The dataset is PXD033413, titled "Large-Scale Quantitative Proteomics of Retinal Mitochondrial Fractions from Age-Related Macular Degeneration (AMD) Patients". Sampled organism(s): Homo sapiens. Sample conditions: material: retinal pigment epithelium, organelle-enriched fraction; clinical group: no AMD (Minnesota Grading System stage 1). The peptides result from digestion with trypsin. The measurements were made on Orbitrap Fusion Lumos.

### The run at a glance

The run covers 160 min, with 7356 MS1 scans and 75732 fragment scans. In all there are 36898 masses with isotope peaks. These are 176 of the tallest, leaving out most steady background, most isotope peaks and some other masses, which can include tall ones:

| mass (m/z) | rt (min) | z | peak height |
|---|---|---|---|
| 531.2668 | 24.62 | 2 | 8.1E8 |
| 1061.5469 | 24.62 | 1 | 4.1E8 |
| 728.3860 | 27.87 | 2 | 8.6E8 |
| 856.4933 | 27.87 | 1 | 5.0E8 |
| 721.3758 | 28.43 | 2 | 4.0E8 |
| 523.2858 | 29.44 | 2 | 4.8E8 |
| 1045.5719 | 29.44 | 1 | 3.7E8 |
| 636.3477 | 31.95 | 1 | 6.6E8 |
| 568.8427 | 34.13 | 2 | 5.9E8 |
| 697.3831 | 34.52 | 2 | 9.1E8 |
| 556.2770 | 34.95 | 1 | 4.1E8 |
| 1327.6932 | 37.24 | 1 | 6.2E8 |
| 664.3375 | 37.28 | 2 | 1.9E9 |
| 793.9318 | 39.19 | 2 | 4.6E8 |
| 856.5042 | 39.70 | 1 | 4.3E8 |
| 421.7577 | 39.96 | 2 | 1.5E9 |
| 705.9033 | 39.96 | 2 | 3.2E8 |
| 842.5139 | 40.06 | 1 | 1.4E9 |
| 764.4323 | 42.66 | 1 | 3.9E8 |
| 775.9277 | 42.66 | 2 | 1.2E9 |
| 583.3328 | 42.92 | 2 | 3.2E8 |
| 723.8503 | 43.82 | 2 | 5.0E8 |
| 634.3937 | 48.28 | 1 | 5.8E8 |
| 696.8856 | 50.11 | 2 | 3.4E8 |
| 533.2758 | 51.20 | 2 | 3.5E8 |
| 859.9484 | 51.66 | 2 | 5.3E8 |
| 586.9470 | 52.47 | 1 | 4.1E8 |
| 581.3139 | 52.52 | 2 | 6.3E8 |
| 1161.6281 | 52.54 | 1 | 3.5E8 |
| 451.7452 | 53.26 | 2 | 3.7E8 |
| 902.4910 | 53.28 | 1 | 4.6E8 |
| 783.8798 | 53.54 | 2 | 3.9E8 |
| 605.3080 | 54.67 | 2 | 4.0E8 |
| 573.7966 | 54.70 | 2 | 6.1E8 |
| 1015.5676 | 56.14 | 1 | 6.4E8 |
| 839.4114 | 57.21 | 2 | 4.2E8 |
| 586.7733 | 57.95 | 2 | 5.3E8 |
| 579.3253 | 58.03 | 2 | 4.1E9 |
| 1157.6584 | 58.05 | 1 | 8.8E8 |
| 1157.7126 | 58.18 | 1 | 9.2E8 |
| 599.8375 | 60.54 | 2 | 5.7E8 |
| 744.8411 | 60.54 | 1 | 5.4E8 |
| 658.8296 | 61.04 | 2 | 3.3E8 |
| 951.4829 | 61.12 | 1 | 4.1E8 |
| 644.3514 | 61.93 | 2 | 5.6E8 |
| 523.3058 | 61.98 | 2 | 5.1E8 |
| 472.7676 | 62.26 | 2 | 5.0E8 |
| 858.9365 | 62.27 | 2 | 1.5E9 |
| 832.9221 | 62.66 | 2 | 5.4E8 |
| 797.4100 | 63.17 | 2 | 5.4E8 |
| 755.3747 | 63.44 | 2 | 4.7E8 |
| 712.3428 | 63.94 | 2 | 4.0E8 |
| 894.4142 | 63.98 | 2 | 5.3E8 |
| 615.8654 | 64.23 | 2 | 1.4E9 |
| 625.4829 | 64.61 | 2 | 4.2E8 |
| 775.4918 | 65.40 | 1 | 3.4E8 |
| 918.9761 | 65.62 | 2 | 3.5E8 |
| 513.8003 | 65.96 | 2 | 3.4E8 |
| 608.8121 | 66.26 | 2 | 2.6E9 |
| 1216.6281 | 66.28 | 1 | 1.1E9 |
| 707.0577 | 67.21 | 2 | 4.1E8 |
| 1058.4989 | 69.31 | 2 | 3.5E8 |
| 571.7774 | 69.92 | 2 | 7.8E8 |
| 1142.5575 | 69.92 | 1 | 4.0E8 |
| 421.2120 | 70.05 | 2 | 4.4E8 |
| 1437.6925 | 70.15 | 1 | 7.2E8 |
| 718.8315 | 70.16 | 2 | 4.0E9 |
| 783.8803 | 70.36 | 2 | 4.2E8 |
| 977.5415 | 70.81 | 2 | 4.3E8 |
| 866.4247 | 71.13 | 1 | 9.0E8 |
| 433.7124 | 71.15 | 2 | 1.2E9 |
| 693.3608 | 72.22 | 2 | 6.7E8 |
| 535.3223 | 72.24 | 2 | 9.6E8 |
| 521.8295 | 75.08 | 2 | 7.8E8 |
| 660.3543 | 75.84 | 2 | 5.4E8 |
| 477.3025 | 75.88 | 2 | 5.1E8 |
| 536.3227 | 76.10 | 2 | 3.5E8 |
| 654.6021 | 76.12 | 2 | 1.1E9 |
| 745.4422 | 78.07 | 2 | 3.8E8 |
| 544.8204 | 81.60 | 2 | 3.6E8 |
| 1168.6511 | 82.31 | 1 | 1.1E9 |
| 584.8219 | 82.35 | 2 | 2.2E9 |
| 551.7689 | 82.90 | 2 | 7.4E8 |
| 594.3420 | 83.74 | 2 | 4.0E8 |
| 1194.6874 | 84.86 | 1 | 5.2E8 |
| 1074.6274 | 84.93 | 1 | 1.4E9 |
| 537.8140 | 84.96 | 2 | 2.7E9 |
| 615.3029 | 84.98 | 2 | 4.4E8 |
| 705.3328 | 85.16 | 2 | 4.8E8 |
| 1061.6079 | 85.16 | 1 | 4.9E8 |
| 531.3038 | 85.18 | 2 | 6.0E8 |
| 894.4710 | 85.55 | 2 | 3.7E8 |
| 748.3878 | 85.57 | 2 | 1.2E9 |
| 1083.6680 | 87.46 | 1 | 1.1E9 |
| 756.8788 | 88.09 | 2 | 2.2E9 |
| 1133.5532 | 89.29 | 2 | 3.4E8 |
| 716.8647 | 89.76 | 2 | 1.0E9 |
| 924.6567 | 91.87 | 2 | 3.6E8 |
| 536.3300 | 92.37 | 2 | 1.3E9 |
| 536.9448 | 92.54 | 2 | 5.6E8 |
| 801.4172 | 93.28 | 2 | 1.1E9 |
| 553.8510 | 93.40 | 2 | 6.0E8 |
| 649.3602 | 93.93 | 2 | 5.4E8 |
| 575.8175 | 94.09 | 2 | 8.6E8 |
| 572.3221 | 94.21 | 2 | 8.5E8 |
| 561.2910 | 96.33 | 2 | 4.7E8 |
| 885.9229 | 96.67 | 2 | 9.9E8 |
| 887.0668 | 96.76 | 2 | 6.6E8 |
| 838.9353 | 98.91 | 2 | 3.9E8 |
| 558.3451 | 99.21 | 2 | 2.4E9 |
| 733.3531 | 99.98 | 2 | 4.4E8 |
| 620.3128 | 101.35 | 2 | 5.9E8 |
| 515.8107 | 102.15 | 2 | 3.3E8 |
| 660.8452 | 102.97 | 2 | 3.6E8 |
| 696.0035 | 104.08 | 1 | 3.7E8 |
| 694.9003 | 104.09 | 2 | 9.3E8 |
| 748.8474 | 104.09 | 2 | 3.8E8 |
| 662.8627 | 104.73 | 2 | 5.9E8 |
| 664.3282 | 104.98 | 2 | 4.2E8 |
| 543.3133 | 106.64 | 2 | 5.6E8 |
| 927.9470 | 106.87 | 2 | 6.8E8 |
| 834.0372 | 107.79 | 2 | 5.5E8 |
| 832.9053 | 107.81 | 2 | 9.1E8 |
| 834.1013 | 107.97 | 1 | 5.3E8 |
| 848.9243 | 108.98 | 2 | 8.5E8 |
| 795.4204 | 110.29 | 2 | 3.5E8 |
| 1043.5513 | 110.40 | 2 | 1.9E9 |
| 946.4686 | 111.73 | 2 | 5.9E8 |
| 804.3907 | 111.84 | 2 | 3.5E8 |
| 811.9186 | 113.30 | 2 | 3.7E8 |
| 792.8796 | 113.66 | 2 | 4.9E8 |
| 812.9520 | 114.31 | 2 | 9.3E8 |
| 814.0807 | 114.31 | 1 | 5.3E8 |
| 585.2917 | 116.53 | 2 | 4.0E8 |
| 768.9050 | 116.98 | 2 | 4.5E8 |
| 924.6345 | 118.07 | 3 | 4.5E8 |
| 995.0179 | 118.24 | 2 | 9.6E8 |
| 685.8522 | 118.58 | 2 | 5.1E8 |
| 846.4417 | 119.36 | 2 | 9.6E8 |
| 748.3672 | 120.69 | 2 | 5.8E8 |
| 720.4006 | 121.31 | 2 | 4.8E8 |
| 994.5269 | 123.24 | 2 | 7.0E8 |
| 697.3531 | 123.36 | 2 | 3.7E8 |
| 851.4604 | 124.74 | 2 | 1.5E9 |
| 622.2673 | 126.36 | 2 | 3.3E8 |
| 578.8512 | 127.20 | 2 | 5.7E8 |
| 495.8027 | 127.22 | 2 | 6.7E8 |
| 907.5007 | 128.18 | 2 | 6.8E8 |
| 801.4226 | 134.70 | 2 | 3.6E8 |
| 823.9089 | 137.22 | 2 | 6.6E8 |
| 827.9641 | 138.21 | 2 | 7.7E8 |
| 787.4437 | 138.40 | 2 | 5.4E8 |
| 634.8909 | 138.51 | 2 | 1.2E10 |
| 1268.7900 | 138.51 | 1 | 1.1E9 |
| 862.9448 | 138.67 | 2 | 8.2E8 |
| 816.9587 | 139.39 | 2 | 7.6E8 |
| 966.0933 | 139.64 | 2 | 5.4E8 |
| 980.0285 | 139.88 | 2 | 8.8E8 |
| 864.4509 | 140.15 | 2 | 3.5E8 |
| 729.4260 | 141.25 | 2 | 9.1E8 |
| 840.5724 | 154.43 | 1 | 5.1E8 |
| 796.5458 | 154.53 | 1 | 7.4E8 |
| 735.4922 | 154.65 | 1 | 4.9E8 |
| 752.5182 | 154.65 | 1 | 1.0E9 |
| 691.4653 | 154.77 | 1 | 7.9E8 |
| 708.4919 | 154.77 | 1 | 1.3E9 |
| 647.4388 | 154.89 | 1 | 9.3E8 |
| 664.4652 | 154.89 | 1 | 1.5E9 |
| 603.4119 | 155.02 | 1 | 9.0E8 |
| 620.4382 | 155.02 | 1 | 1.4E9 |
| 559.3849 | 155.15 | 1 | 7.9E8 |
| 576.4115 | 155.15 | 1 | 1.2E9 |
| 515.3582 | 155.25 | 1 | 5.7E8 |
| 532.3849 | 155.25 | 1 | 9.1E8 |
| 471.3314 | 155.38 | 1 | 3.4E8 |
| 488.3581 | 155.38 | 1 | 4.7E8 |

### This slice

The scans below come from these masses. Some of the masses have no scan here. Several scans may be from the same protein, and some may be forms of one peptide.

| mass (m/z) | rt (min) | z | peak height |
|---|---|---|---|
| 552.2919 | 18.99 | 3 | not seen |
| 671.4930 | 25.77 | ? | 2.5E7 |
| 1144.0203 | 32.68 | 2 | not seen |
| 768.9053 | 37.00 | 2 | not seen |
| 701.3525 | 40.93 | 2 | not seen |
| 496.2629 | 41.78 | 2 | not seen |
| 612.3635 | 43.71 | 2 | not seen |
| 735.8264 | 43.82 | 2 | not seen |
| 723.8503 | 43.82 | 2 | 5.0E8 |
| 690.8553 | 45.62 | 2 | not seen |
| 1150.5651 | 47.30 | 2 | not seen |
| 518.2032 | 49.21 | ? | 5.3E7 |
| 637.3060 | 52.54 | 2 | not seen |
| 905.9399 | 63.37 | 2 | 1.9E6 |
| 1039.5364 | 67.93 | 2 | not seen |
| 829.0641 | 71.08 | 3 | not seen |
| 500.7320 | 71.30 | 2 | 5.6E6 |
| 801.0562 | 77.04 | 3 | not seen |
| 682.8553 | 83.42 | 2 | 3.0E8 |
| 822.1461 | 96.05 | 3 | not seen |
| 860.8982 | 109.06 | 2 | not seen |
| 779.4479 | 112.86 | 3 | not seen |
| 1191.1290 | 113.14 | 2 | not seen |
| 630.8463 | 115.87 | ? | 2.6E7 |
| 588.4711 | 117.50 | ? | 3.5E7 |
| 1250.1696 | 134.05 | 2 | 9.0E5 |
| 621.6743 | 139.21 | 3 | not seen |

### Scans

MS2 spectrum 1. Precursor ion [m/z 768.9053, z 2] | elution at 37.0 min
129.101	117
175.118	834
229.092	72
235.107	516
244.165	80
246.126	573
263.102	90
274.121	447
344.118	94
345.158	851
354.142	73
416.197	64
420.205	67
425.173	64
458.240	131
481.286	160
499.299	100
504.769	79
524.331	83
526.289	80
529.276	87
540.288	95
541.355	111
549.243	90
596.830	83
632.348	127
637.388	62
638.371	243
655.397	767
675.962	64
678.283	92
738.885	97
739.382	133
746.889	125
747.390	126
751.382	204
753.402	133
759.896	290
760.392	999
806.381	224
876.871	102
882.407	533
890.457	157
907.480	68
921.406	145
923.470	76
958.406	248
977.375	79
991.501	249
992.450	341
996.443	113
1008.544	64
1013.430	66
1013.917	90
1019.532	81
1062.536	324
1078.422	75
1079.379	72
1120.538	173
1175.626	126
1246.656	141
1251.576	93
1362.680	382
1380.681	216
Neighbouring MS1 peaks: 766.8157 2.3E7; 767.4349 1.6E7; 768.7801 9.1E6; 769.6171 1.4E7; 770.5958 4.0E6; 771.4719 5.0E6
Hits: {"C[Carbamidomethyl]LALATHDNPLRR": "99%"}
From: Sarcoplasmic/endoplasmic reticulum calcium ATPase 2 (ATP2A2, P16615)
Marked peaks: parent-NH3^2 760.39, b3 345.16, y1 175.12, y5 655.40, a2 246.13, b8 882.41, b2 274.12, b12 1362.68, y9-NH3 1062.54, parent-H2O^2 759.90, y8-NH3 991.50, y5-NH3 638.37, int. NPLR 481.29, y7-NH3 890.46, y11-NH3 1246.66, y6-NH3 753.40, b4 458.24, y11^2 632.35, y10-NH3 1175.63, b9 996.44, y4 541.36, y9^2 540.29, b5 529.28, y4-NH3 524.33, y10^2 596.83, y8^2 504.77, int. THD 354.14, y7 907.48, int. ATHD 425.17

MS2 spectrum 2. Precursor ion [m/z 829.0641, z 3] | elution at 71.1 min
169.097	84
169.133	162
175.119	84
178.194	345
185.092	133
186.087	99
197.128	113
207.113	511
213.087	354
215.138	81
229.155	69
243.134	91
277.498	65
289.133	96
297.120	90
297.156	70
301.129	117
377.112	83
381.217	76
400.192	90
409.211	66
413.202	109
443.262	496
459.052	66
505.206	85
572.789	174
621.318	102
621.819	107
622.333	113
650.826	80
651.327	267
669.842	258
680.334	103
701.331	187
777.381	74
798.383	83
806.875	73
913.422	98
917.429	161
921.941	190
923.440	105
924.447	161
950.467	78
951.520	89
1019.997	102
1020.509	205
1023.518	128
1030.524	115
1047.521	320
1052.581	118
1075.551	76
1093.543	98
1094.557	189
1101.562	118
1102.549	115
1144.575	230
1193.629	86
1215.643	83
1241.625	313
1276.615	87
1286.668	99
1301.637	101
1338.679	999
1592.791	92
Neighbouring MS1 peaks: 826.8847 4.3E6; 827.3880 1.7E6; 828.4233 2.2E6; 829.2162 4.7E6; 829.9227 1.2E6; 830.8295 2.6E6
Hits: {"SFPDPVTDC[Carbamidomethyl]KPPPPAQEFQTAR": "90%"}
From: Ral GTPase-activating protein subunit beta (RALGAPB, Q86X10)
Marked peaks: y12 1338.68, a2 207.11, y9 1047.52, y11 1241.63, y12^2 669.84, y10 1144.58, y16^2 921.94, int. PVTDC[Carbamidomethyl]K 701.33, y10^2 572.79, y5 622.33, int. DPVT 413.20, y11^2 M+1 621.82, y18^2 1020.00, y11^2 621.32, y16-NH3^2 913.42, int. TDC[Carbamidomethyl]K 505.21, y1 175.12, int. TDC[Carbamidomethyl] 377.11, y8 950.47, int. PAQ 297.16, int. PDPV 409.21

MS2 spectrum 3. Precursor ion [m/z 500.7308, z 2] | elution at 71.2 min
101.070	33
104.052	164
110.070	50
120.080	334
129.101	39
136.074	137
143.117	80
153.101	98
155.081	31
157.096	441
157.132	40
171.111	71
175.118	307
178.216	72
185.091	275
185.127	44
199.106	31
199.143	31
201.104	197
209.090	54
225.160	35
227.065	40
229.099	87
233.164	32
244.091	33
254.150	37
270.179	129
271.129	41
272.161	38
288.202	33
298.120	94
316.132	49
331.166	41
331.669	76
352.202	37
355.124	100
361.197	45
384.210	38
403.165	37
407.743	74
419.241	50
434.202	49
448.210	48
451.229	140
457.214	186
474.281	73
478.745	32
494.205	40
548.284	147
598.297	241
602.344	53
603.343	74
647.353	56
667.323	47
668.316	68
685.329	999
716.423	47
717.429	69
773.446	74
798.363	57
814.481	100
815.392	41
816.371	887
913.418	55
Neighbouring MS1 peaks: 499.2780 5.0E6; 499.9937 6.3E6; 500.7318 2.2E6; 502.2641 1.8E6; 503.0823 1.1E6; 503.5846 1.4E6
Hits: {"SPMSFFER": "99%"}
From: Multidrug resistance-associated protein 1 (ABCC1, P33527)
Marked peaks: y5 685.33, y6 816.37, a2 157.10, imm F 120.08, y1 175.12, b2 185.09, y4 598.30, int. PM-CO 201.10, y7^2 457.21, imm M 104.05, y3 451.23, b3-H2O 298.12, int. PM 229.10, y6-H2O 798.36, y7 913.42, b3 316.13, y3-NH3 434.20, y7-H2O^2 448.21, y5-H2O 667.32, b4 403.17

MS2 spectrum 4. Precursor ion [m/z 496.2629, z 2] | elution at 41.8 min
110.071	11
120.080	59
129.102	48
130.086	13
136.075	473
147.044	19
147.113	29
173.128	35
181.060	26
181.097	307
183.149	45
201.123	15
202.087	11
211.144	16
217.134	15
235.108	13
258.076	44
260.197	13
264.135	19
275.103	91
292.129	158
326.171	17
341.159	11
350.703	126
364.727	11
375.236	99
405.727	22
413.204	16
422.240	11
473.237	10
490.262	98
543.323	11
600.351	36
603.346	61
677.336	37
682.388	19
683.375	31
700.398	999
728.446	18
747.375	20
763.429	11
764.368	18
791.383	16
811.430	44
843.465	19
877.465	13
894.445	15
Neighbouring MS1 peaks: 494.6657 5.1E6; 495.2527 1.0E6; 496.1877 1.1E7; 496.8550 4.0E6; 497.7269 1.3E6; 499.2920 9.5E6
Hits: {"YQPIDSIR": "99%"}
From: Anoctamin-10 (ANO10, Q9NW15)
Marked peaks: y6 700.40, imm Y 136.08, b2 292.13, y6^2 350.70, y3 375.24, y4 490.26, b2-NH3 275.10, y5 603.35, int. PI-CO 183.15, y7-NH3 811.43, int. SI-CO 173.13, y6-NH3 683.38, y7-H2O^2 405.73, a2 264.14, y6-H2O 682.39, int. PID 326.17, int. PI 211.14, int. PIDS 413.20, int. SI 201.12, y4-NH3 473.24

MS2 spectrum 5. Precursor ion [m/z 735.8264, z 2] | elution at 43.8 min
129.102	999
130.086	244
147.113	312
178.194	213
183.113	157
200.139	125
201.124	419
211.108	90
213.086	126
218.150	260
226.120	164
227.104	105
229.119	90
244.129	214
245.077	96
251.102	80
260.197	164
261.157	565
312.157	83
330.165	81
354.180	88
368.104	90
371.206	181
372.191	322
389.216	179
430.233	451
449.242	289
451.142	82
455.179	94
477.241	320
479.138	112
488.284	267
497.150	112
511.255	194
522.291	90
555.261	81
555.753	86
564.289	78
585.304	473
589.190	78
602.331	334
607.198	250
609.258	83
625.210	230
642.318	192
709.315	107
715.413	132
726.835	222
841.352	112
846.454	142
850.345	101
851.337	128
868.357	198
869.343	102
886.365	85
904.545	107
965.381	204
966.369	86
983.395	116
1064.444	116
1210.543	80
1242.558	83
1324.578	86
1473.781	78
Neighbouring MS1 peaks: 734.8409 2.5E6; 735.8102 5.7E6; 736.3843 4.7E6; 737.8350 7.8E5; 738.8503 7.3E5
Hits: {"EVDEQMLNVQNK with an aluminium ion in place of three protons (+23.958 Da) (unlocalised)": "90%"}
From: Tubulin beta-4B chain (TUBB4B, P68371) (or a close relative)
Marked peaks: y1-H2O 129.10, y2 261.16, y5-NH3 585.30, a2 201.12, y5 602.33, y3-NH3 372.19, y1 147.11, y4 488.28, b5-H2O 607.20, y1-NH3 130.09, b5 625.21, parent-H2O^2 726.84, y2-NH3 244.13, y3-H2O 371.21, y3 389.22, y7 846.45, y6 715.41, b9-H2O 1064.44, b4 497.15, b4-H2O 479.14, b7 869.34, b2 229.12, b2-H2O 211.11, b3 368.10, y11-NH3 1324.58, y10 1242.56

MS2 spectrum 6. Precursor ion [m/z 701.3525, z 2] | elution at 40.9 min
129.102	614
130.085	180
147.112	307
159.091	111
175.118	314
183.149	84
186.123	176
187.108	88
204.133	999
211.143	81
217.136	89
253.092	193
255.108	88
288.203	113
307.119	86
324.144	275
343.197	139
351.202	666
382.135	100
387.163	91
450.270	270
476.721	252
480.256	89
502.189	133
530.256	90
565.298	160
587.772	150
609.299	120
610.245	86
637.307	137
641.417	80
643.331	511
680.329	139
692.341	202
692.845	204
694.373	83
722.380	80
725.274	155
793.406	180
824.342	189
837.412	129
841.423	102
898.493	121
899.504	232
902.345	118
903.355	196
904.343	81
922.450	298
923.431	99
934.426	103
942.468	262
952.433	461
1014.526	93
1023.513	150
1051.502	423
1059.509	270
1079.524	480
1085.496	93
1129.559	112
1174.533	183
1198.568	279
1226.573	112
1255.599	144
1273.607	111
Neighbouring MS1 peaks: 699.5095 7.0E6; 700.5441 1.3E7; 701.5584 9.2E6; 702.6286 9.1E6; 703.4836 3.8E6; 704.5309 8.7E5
Hits: {"KVDHELDDVFGK": "99%"}
From: Cytochrome P450 4V2 (CYP4V2, Q6ZWL3)
Marked peaks: y2 204.13, y3 351.20, y1-H2O 129.10, b8 952.43, b9 1051.50, y1 147.11, y8 922.45, b10 1198.57, y4 450.27, y9 1059.51, b8^2 476.72, parent-NH3^2 692.85, parent-H2O^2 692.34, int. DH 253.09, y10 1174.53, y1-NH3 130.09, y7 793.41, y2-H2O 186.12, y5 565.30, a9 1023.51, y10^2 587.77, b11 1255.60, y6 680.33, b3 343.20, y11^2 637.31, b7 837.41, b5 609.30, y11 1273.61, b8-H2O 934.43, int. DHE 382.14, y9^2 530.26, b4 480.26, y2-NH3 187.11, b2-NH3 211.14, b6 722.38

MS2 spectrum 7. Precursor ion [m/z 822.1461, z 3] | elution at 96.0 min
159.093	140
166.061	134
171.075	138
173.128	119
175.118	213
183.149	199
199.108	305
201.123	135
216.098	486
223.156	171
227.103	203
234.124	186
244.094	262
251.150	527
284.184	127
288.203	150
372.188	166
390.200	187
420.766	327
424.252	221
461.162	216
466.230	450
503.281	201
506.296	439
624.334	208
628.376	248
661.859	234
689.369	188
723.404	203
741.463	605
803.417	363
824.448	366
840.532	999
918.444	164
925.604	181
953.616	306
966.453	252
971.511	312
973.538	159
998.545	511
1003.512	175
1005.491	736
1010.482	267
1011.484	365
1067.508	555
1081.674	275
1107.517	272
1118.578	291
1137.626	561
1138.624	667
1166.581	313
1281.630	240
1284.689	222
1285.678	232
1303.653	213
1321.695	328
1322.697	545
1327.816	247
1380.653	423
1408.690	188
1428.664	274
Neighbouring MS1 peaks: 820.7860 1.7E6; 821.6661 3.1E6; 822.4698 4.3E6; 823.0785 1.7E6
Hits: {"RLLTSGIVIQVFPLHDSEALKK": "90%"}
From: Anoctamin-10 (ANO10, Q9NW15)
Marked peaks: b8 840.53, y10 M+1 1138.62, b7 741.46, y10 1137.63, b8^2 420.77, b9 953.62, b10 1081.67, b6 628.38, b12 1327.82, y11 1284.69

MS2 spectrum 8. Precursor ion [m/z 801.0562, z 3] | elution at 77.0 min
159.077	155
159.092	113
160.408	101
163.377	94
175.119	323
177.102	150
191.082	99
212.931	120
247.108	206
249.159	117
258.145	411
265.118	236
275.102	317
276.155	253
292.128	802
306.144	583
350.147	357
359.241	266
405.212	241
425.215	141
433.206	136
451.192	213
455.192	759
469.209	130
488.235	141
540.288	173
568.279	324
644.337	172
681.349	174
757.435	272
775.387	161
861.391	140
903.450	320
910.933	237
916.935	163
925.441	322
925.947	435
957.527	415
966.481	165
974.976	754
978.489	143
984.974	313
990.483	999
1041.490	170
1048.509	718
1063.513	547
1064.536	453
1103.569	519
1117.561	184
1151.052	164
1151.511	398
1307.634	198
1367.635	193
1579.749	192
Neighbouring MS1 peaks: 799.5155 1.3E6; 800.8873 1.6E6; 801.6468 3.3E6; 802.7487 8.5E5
Hits: {"TGFFVNRPDSYC[Carbamidomethyl]SILRPDEK": "99%"}
From: Polyphosphoinositide phosphatase (FIG4, Q92562)
Marked peaks: y16^2 974.98, y17^2 1048.51, b3 306.14, b18^2 1063.51, y15^2 M+1 925.95, y8 957.53, y2-H2O 258.15, y15^2 925.44, y6 757.44, y2 276.16, y13 1579.75, y9 1117.56, y5 644.34, y16-NH3^2 966.48, y15-NH3^2 916.94, b2 159.08, y4 488.24

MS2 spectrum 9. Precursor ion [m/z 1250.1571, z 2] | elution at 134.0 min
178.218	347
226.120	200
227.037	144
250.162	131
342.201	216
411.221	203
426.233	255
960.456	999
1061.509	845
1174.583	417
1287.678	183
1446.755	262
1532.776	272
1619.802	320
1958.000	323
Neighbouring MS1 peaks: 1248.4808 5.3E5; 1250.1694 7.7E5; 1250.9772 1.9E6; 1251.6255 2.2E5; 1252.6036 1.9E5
Hits: {"LDIISPQLSSASLLTPQSAEC[Carbamidomethyl]LR": "90%"}
From: Thyroid receptor-interacting protein 11 (TRIP11, Q15643)
Marked peaks: y8 960.46, y9 1061.51, y10 1174.58, y18 1958.00, y15 1619.80, y14 1532.78, int. ISPQ 426.23, b3 342.20, int. PQ 226.12, y11 1287.68

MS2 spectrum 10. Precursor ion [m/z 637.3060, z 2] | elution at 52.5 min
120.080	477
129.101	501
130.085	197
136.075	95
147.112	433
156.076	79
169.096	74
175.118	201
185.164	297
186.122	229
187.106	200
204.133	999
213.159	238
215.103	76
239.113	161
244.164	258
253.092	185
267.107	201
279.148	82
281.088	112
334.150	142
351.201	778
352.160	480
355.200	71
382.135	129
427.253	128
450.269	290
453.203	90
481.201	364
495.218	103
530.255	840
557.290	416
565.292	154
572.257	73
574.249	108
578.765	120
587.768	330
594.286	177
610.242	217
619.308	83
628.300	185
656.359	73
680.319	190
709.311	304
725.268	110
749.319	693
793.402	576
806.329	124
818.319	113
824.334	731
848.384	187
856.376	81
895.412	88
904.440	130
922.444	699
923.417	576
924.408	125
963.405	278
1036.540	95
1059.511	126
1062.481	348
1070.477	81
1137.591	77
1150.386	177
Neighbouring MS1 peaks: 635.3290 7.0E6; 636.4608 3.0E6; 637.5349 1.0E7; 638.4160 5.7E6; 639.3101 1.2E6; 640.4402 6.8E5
Relative to scan 6, this peptide measures about 128.09 Da lighter. Recurring here: scan 6's y4, y5, y6, y7, y8, y9, y9^2 and y10^2. Moved by the same mass: that scan's b3 to 215.10 (b2 here), b4 to 352.16 (b3 here), b5 to 481.20 (b4 here), b6 to 594.29 (b5 here), b7 to 709.31 (b6 here).
Hits: {"VDHELDDVFGK": "99%"}
From: Cytochrome P450 4V2 (CYP4V2, Q6ZWL3)
Marked peaks: y2 204.13, y9^2 530.26, y3 351.20, b7 824.33, y8 922.44, b8 923.42, y7 793.40, y1-H2O 129.10, b3 352.16, imm F 120.08, y1 147.11, b4 481.20, y10^2 587.77, b6 709.31, y4 450.27, y2-H2O 186.12, int. HE 267.11, a2 187.11, y1-NH3 130.09, y6 680.32, int. DH 253.09, parent-H2O^2 628.30, b5 594.29, int. HE-CO 239.11, y5 565.29, b3-H2O 334.15, y8-H2O 904.44, int. DHE 382.14, y9 1059.51, b7-H2O 806.33, y10-H2O^2 578.77, int. DHEL 495.22, b8-H2O^2 453.20, a8 895.41, b9 1070.48, b2 215.10

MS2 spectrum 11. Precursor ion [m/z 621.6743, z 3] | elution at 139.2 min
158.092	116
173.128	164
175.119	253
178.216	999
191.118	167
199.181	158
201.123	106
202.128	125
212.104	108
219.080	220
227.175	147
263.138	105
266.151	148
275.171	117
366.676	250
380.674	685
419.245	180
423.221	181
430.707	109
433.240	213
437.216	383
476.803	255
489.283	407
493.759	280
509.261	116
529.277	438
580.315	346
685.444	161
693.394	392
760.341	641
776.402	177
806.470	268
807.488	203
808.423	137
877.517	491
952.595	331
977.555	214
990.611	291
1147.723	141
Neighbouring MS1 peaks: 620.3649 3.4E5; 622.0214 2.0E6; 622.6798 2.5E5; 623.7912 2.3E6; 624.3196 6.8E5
Hits: {"DDAHALHLLALLFSAQK": "99%"}
From: Tetratricopeptide repeat protein 7A (TTC7A, Q9ULT0)
Marked peaks: b7^2 380.67, b7 760.34, y8 877.52, b10^2 529.28, y6 693.39, b8^2 437.22, y5 580.32, y9 990.61, b9^2 493.76, y7 806.47, y4 433.24, int. LL-CO 199.18, int. LL 227.18, y2 275.17

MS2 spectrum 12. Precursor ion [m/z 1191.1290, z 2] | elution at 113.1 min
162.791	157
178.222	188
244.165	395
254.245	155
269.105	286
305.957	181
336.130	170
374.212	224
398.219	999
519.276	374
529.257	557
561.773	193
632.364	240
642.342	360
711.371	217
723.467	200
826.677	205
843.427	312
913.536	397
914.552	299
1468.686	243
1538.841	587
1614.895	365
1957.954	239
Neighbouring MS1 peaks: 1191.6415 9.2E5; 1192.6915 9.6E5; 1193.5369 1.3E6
Hits: {"FLHMLSNPVDLSNPAIISSTPK": "90%"}
From: Ral GTPase-activating protein subunit beta (RALGAPB, Q86X10)
Marked peaks: b3 398.22, y15 1538.84, b4 529.26, y9 913.54, y2 244.17, y5 519.28, b5 642.34, b7 843.43, int. HM 269.11, y6 632.36, b6-H2O 711.37

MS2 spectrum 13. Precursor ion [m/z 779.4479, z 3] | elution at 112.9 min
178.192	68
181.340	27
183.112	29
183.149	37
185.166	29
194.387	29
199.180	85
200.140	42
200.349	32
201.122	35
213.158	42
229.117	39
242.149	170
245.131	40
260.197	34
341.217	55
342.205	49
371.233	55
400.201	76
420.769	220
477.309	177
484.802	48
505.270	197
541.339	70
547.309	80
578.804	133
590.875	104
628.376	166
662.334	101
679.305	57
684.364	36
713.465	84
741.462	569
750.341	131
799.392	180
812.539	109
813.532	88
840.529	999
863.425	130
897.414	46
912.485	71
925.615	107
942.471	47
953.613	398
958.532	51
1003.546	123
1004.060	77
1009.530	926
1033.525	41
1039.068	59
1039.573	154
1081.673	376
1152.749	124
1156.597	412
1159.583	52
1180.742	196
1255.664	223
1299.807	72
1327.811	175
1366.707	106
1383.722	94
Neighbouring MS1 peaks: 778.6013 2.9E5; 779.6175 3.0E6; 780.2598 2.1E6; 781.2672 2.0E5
Compared with scan 7, the neutral mass is about 128.09 Da lighter. The peaks in common include that scan's b6, b7, b8, b8^2, b9, b10 and b12. Shifted by that mass: that scan's y10 to 1009.53 (y9 here), y11 to 1156.60 (y10 here).
Hits: {"RLLTSGIVIQVFPLHDSEALK": "99%"}
From: Anoctamin-10 (ANO10, Q9NW15)
Marked peaks: b8 840.53, y9 1009.53, b7 741.46, y10 1156.60, b9 953.61, b10 1081.67, y11 1255.66, b8^2 420.77, y9^2 505.27, b11 1180.74, y7 799.39, b9^2 477.31, b12 1327.81, int. IQ 242.15, b6 628.38, y10^2 578.80, a11 1152.75, b18^2 1003.55, a8 812.54, a9 925.62, y12-NH3 1366.71, b11^2 590.88, y6 662.33, y12 1383.72, a7 713.47, y5 547.31, y7^2 400.20, a12 1299.81, y8 912.49, b10^2 541.34, b19^2 1039.07, int. PLHDSE 679.31, b7^2 371.23, int. VIQ 341.22, int. IV 213.16, y2 260.20, int. IV-CO 185.17

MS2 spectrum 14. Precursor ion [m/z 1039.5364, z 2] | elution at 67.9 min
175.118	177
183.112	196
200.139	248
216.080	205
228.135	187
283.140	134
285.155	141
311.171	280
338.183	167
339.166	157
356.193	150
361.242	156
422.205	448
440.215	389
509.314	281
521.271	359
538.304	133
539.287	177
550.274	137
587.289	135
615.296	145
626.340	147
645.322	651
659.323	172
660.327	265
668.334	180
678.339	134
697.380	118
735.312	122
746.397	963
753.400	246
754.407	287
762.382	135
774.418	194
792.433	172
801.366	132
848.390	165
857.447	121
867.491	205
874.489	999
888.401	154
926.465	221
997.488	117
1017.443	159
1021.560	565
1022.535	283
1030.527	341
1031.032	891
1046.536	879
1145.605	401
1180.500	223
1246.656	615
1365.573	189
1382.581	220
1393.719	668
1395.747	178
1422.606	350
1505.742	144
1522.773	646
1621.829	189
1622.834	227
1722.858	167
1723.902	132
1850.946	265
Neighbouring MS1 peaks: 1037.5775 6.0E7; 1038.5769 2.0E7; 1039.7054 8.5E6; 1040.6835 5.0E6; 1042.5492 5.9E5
Hits: {"QVGATVEFTVGDKPVNNFR": "99%"}
From: Protein unc-119 homolog A (UNC119, Q13432)
Marked peaks: y7 874.49, y6 746.40, parent-NH3^2 1031.03, y9 1046.54, y12 1393.72, y13 1522.77, y11 1246.66, y10 1145.61, b5-NH3 440.22, parent-H2O^2 1030.53, int. PVN 311.17, y17 1850.95, a2 200.14, y14 M+1 1622.83, y14 1621.83, b2 228.14, b7-NH3 668.33, b6-NH3 539.29, y1 175.12, b4-H2O 338.18, y15 1722.86, b4-NH3 339.17, b4 356.19, y13-NH3 1505.74, b3 285.16, y4 550.27, b6-H2O 538.30

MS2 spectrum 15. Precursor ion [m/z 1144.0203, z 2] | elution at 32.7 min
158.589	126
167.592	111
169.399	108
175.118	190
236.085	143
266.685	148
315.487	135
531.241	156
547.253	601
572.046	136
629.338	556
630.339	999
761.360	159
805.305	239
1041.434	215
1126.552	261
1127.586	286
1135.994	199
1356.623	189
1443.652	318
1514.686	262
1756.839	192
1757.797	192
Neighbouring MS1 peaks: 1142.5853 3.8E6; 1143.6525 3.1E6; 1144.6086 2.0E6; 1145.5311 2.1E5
Hits: {"AVSC[Carbamidomethyl]LNQASTTLHVNC[Carbamidomethyl]SHC[Carbamidomethyl]K": "90%"}
From: GATOR2 complex protein WDR24 (WDR24, Q96S15)
Marked peaks: y12 1443.65, y13 1514.69, y6 805.31, y8 1041.43, b16 1756.84, y11 1356.62, y4 531.24

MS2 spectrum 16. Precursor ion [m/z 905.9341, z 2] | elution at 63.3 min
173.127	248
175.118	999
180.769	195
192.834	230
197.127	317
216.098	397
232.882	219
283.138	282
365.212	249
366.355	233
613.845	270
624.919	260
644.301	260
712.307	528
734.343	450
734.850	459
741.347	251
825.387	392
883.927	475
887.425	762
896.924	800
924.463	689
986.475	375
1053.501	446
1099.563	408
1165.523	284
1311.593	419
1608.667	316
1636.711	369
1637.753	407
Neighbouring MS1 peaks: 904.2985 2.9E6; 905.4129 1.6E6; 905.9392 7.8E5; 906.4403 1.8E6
Hits: {"LTEREEEVITC[Carbamidomethyl]FER": "99%"}
From: Tetratricopeptide repeat protein 7A (TTC7A, Q9ULT0)
Marked peaks: y1 175.12, parent-H2O^2 896.92, b7 887.43, y7 924.46, y5 712.31, y11^2 M+1 734.85, y11^2 734.34, y8 1053.50, y10 1311.59, b9 1099.56, y6 825.39, b8 986.48, b2-H2O 197.13, y9-NH3 1165.52, b6-NH3 741.35

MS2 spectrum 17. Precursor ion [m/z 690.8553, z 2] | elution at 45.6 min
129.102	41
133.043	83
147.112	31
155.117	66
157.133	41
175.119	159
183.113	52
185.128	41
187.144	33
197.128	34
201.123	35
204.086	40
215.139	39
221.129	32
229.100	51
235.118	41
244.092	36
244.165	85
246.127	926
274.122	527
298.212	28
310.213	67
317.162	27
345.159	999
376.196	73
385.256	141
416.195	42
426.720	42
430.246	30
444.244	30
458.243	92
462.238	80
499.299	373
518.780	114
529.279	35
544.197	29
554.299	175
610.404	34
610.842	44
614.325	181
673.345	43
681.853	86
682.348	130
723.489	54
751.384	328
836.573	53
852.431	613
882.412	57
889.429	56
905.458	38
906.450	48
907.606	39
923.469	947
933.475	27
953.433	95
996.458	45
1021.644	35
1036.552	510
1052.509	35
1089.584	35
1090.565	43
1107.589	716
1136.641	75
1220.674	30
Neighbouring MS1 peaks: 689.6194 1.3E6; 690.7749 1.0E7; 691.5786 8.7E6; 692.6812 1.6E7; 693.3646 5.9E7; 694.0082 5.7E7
Relative to scan 1, the neutral mass is about 156.10 Da lighter. Shared peaks include scan 1's b2, b3, b4, b5, b8, b9 and y1. Shifted by that mass, divided by the ion's charge: that scan's y4 to 385.26 (y3 here), y5 to 499.30 (y4 here), y7 to 751.38 (y6 here), y8^2 to 426.72 (y7^2 here), y9^2 to 462.24 (y8^2 here).
Hits: {"C[Carbamidomethyl]LALATHDNPLR": "99%"}
From: Sarcoplasmic/endoplasmic reticulum calcium ATPase 2 (ATP2A2, P16615)
Marked peaks: b3 345.16, y8 923.47, a2 246.13, y10 1107.59, y7 852.43, b2 274.12, y9 1036.55, y4 499.30, y6 751.38, y5 614.33, y10^2 554.30, y1 175.12, y3 385.26, parent-NH3^2 682.35, y9^2 518.78, b4 458.24, parent-H2O^2 681.85, a1 133.04, y8^2 462.24, y6^2 376.20, b8 882.41, y8-NH3 906.45, b9 996.46, y11^2 610.84, y10-NH3 1090.57, y7^2 426.72, int. LA 185.13, int. LA-CO 157.13, y8-H2O 905.46, y10-H2O 1089.58, b5 529.28, a4 430.25, y11 1220.67, int. LAL 298.21, a3 317.16

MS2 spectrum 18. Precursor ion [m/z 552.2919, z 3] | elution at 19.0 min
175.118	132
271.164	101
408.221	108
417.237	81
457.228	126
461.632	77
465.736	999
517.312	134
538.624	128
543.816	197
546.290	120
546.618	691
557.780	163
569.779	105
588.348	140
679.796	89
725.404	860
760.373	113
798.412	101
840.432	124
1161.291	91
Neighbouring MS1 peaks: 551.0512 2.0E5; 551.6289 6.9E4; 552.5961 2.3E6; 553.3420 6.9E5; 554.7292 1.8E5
Hits: {"RRVEHHDHAVVSGR": "90%"}
From: Apoptosis-inducing factor 1, mitochondrial (AIFM1, O95831)
Marked peaks: b7^2 465.74, y7 725.40, parent-NH3^3 546.62, y10^2 557.78, y6 588.35, y5 517.31, y1 175.12, b7-NH3^2 457.23, y8 840.43, parent-H2O^3 546.29, b6^2 408.22, b9^2 569.78, b6-NH3 798.41, b4^2 271.16

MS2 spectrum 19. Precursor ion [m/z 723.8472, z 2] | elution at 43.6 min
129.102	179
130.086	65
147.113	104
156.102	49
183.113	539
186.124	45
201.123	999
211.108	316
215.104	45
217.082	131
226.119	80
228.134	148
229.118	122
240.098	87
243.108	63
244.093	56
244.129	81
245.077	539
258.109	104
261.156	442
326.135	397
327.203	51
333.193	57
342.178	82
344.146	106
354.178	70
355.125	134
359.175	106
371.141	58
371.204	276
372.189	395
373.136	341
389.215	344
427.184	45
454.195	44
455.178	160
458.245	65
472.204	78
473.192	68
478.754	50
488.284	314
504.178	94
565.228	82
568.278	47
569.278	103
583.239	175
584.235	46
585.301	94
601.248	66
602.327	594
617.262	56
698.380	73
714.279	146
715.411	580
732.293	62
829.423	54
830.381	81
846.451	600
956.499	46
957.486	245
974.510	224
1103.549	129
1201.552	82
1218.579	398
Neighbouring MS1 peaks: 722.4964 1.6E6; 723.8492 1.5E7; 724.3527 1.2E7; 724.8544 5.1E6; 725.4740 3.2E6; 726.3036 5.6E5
Compared with scan 5, this peptide measures about 23.96 Da lighter. Shared peaks include scan 5's b2, y1, y2, y3, y4, y5, y6 and y7. Moved by the same mass: scan 5's b3 to 344.15, b4 to 473.19, b5 to 601.25, y10 to 1218.58.
Hits: {"EVDEQMLNVQNK": "99%"}
From: Tubulin beta-4B chain (TUBB4B, P68371) (or a close relative)
Marked peaks: a2 201.12, y7 846.45, y5 602.33, y6 715.41, int. DE 245.08, y2 261.16, y10 1218.58, b3-H2O 326.14, y3-NH3 372.19, y3 389.22, int. DEQ 373.14, b2-H2O 211.11, y4 488.28, y3-H2O 371.20, y8-NH3 957.49, y8 974.51, y1-H2O 129.10, b5-H2O 583.24, b4-H2O 455.18, int. LN 228.13, b6-H2O 714.28, int. DEQ-H2O 355.13, int. DE-CO 217.08, y9 1103.55, b2 229.12, int. MLN 359.18, b3 344.15, int. EQ 258.11, y1 147.11, y5-NH3 585.30, int. DEQM 504.18, int. EQ-H2O 240.10, y10-NH3 1201.55, int. NVQ 342.18, y2-NH3 244.13, int. VDEQ 472.20, y6-NH3 698.38, b4 473.19, b5 601.25, int. MLNV 458.25, y1-NH3 130.09, int. QN 243.11, b6 732.29, y7-NH3 829.42, int. LNV 327.20, int. VD 215.10

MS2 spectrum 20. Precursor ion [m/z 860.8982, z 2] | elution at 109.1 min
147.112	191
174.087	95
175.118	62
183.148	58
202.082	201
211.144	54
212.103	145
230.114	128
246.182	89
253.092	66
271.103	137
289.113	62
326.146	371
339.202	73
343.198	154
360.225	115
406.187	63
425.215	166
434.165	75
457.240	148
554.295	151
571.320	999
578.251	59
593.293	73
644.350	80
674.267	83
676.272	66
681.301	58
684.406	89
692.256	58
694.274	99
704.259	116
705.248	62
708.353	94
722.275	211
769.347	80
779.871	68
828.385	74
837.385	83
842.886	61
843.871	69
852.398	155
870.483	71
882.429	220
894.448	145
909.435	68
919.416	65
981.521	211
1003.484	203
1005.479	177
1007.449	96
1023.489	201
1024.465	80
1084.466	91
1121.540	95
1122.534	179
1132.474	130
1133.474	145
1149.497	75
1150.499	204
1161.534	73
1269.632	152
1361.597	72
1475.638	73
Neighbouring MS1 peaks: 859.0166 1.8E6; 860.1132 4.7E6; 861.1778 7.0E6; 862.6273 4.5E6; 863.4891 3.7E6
Hits: {"NSSYFVEWIPNNVK with an aluminium ion in place of three protons (+23.958 Da); the site is not settled": "90%"}
From: Tubulin beta-4B chain (TUBB4B, P68371) (or a close relative)
Marked peaks: y5 571.32, int. PNN 326.15, b9 1150.50, b2 202.08, y8 1023.49, y1 147.11, y9 1122.53, y8-H2O 1005.48, int. PNNV 425.22, parent-NH3^2 852.40, y3-NH3 343.20, y10 1269.63, y5-NH3 554.30, y4-NH3 457.24, b9-NH3 1133.47, int. PN 212.10, b3-H2O 271.10, b9-H2O 1132.47, y3 360.23, a2 174.09, y2 246.18, y6 684.41, b4-H2O 434.17, b12 1475.64, b11 1361.60, y7 870.48, b3 289.11, b6-NH3 681.30, int. IP-CO 183.15, int. IP 211.14

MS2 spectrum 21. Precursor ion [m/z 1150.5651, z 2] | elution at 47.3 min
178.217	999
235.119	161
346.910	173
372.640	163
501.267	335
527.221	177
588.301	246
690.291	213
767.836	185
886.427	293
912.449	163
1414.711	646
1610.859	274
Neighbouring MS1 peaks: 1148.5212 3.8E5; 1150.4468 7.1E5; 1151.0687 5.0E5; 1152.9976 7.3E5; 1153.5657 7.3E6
Hits: {"TDKTDEPVPGASSATAALSPQEK": "60%"}
From: Tensin-1 (TNS1, Q9HBL0), if the peptide is right
Marked peaks: y15 1414.71, y4 501.27, b8 886.43, y17 1610.86, y5 588.30, b6 690.29

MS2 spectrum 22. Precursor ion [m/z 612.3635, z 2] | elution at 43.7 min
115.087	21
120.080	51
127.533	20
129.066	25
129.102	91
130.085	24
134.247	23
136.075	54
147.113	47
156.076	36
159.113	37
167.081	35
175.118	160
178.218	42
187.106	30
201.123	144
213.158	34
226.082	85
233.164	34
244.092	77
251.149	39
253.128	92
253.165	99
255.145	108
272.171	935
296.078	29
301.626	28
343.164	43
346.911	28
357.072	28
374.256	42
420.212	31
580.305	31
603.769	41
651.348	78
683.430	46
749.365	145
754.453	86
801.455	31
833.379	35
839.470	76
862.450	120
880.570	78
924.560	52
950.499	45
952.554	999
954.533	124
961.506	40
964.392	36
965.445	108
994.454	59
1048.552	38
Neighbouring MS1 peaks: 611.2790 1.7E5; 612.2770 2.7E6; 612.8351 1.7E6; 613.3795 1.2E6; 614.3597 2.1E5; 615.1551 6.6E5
Hits: {"LRAEAGLGALPR": "99%"}
From: Peroxisomal membrane protein 2 (PXMP2, Q9NR77)
Marked peaks: b10 952.55, y2 272.17, y1 175.12, y10 954.53, y2-NH3 255.15, b2-NH3 253.17, y8 754.45, b9 839.47, a10 924.56, int. AG 129.07

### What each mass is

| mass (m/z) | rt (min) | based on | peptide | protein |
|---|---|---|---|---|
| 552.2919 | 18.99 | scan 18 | RRVEHHDHAVVSGR | AIFM1 |
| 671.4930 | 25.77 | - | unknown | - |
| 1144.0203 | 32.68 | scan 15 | AVSC[Carbamidomethyl]LNQASTTLHVNC[Carbamidomethyl]SHC[Carbamidomethyl]K | WDR24 |
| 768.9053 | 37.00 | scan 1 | C[Carbamidomethyl]LALATHDNPLRR | ATP2A2 |
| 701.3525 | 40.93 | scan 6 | KVDHELDDVFGK | CYP4V2 |
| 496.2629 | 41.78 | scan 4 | YQPIDSIR | ANO10 |
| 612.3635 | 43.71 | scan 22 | LRAEAGLGALPR | PXMP2 |
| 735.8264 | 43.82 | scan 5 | EVDEQMLNVQNK and an aluminium ion in place of three protons (+23.958 Da), position not fixed by the fragments | TUBB4B (or a close relative) |
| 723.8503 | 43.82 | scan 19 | EVDEQMLNVQNK | TUBB4B (or a close relative) |
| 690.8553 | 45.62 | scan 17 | C[Carbamidomethyl]LALATHDNPLR | ATP2A2 |
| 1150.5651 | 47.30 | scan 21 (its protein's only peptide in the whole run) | TDKTDEPVPGASSATAALSPQEK (uncertain) | TNS1, if the peptide is right (rests on one peptide) |
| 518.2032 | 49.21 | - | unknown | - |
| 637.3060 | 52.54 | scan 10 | VDHELDDVFGK | CYP4V2 |
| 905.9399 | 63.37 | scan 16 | LTEREEEVITC[Carbamidomethyl]FER | TTC7A |
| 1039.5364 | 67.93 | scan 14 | QVGATVEFTVGDKPVNNFR | UNC119 |
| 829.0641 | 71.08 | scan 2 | SFPDPVTDC[Carbamidomethyl]KPPPPAQEFQTAR | RALGAPB |
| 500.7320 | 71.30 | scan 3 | SPMSFFER | ABCC1 |
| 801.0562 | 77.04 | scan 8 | TGFFVNRPDSYC[Carbamidomethyl]SILRPDEK | FIG4 |
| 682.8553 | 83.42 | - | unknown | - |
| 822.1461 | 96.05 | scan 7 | RLLTSGIVIQVFPLHDSEALKK | ANO10 |
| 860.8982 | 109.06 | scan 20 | NSSYFVEWIPNNVK plus an aluminium ion in place of three protons (+23.958 Da), site not determined | TUBB4B (or a close relative) |
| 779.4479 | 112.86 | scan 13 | RLLTSGIVIQVFPLHDSEALK | ANO10 |
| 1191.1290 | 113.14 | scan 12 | FLHMLSNPVDLSNPAIISSTPK | RALGAPB |
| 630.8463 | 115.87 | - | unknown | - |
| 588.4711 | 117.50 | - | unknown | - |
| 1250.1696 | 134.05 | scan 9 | LDIISPQLSSASLLTPQSAEC[Carbamidomethyl]LR | TRIP11 |
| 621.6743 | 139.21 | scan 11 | DDAHALHLLALLFSAQK | TTC7A |

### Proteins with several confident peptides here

- Scans 1 and 17: 2 peptides of Sarcoplasmic/endoplasmic reticulum calcium ATPase 2 (ATP2A2, P16615). These scans cover residues 560-572 of its 1042 residues.
- Scans 2 and 12: 2 peptides of Ral GTPase-activating protein subunit beta (RALGAPB, Q86X10). These scans cover residues 286-307 and 1088-1109 of its 1494 residues.
- Scans 4, 7 and 13: 3 peptides of Anoctamin-10 (ANO10, Q9NW15). These scans cover residues 160-181 and 194-201 of its 660 residues.
- Scans 5, 19 and 20: 2 peptides of Tubulin beta-4B chain (TUBB4B, P68371). These scans cover residues 325-350 of its 445 residues. Each could also come from a close relative.
- Scans 6 and 10: 2 peptides of Cytochrome P450 4V2 (CYP4V2, Q6ZWL3). These scans cover residues 354-365 of its 525 residues.
- Scans 11 and 16: 2 peptides of Tetratricopeptide repeat protein 7A (TTC7A, Q9ULT0). These scans cover residues 189-202 and 564-580 of its 858 residues.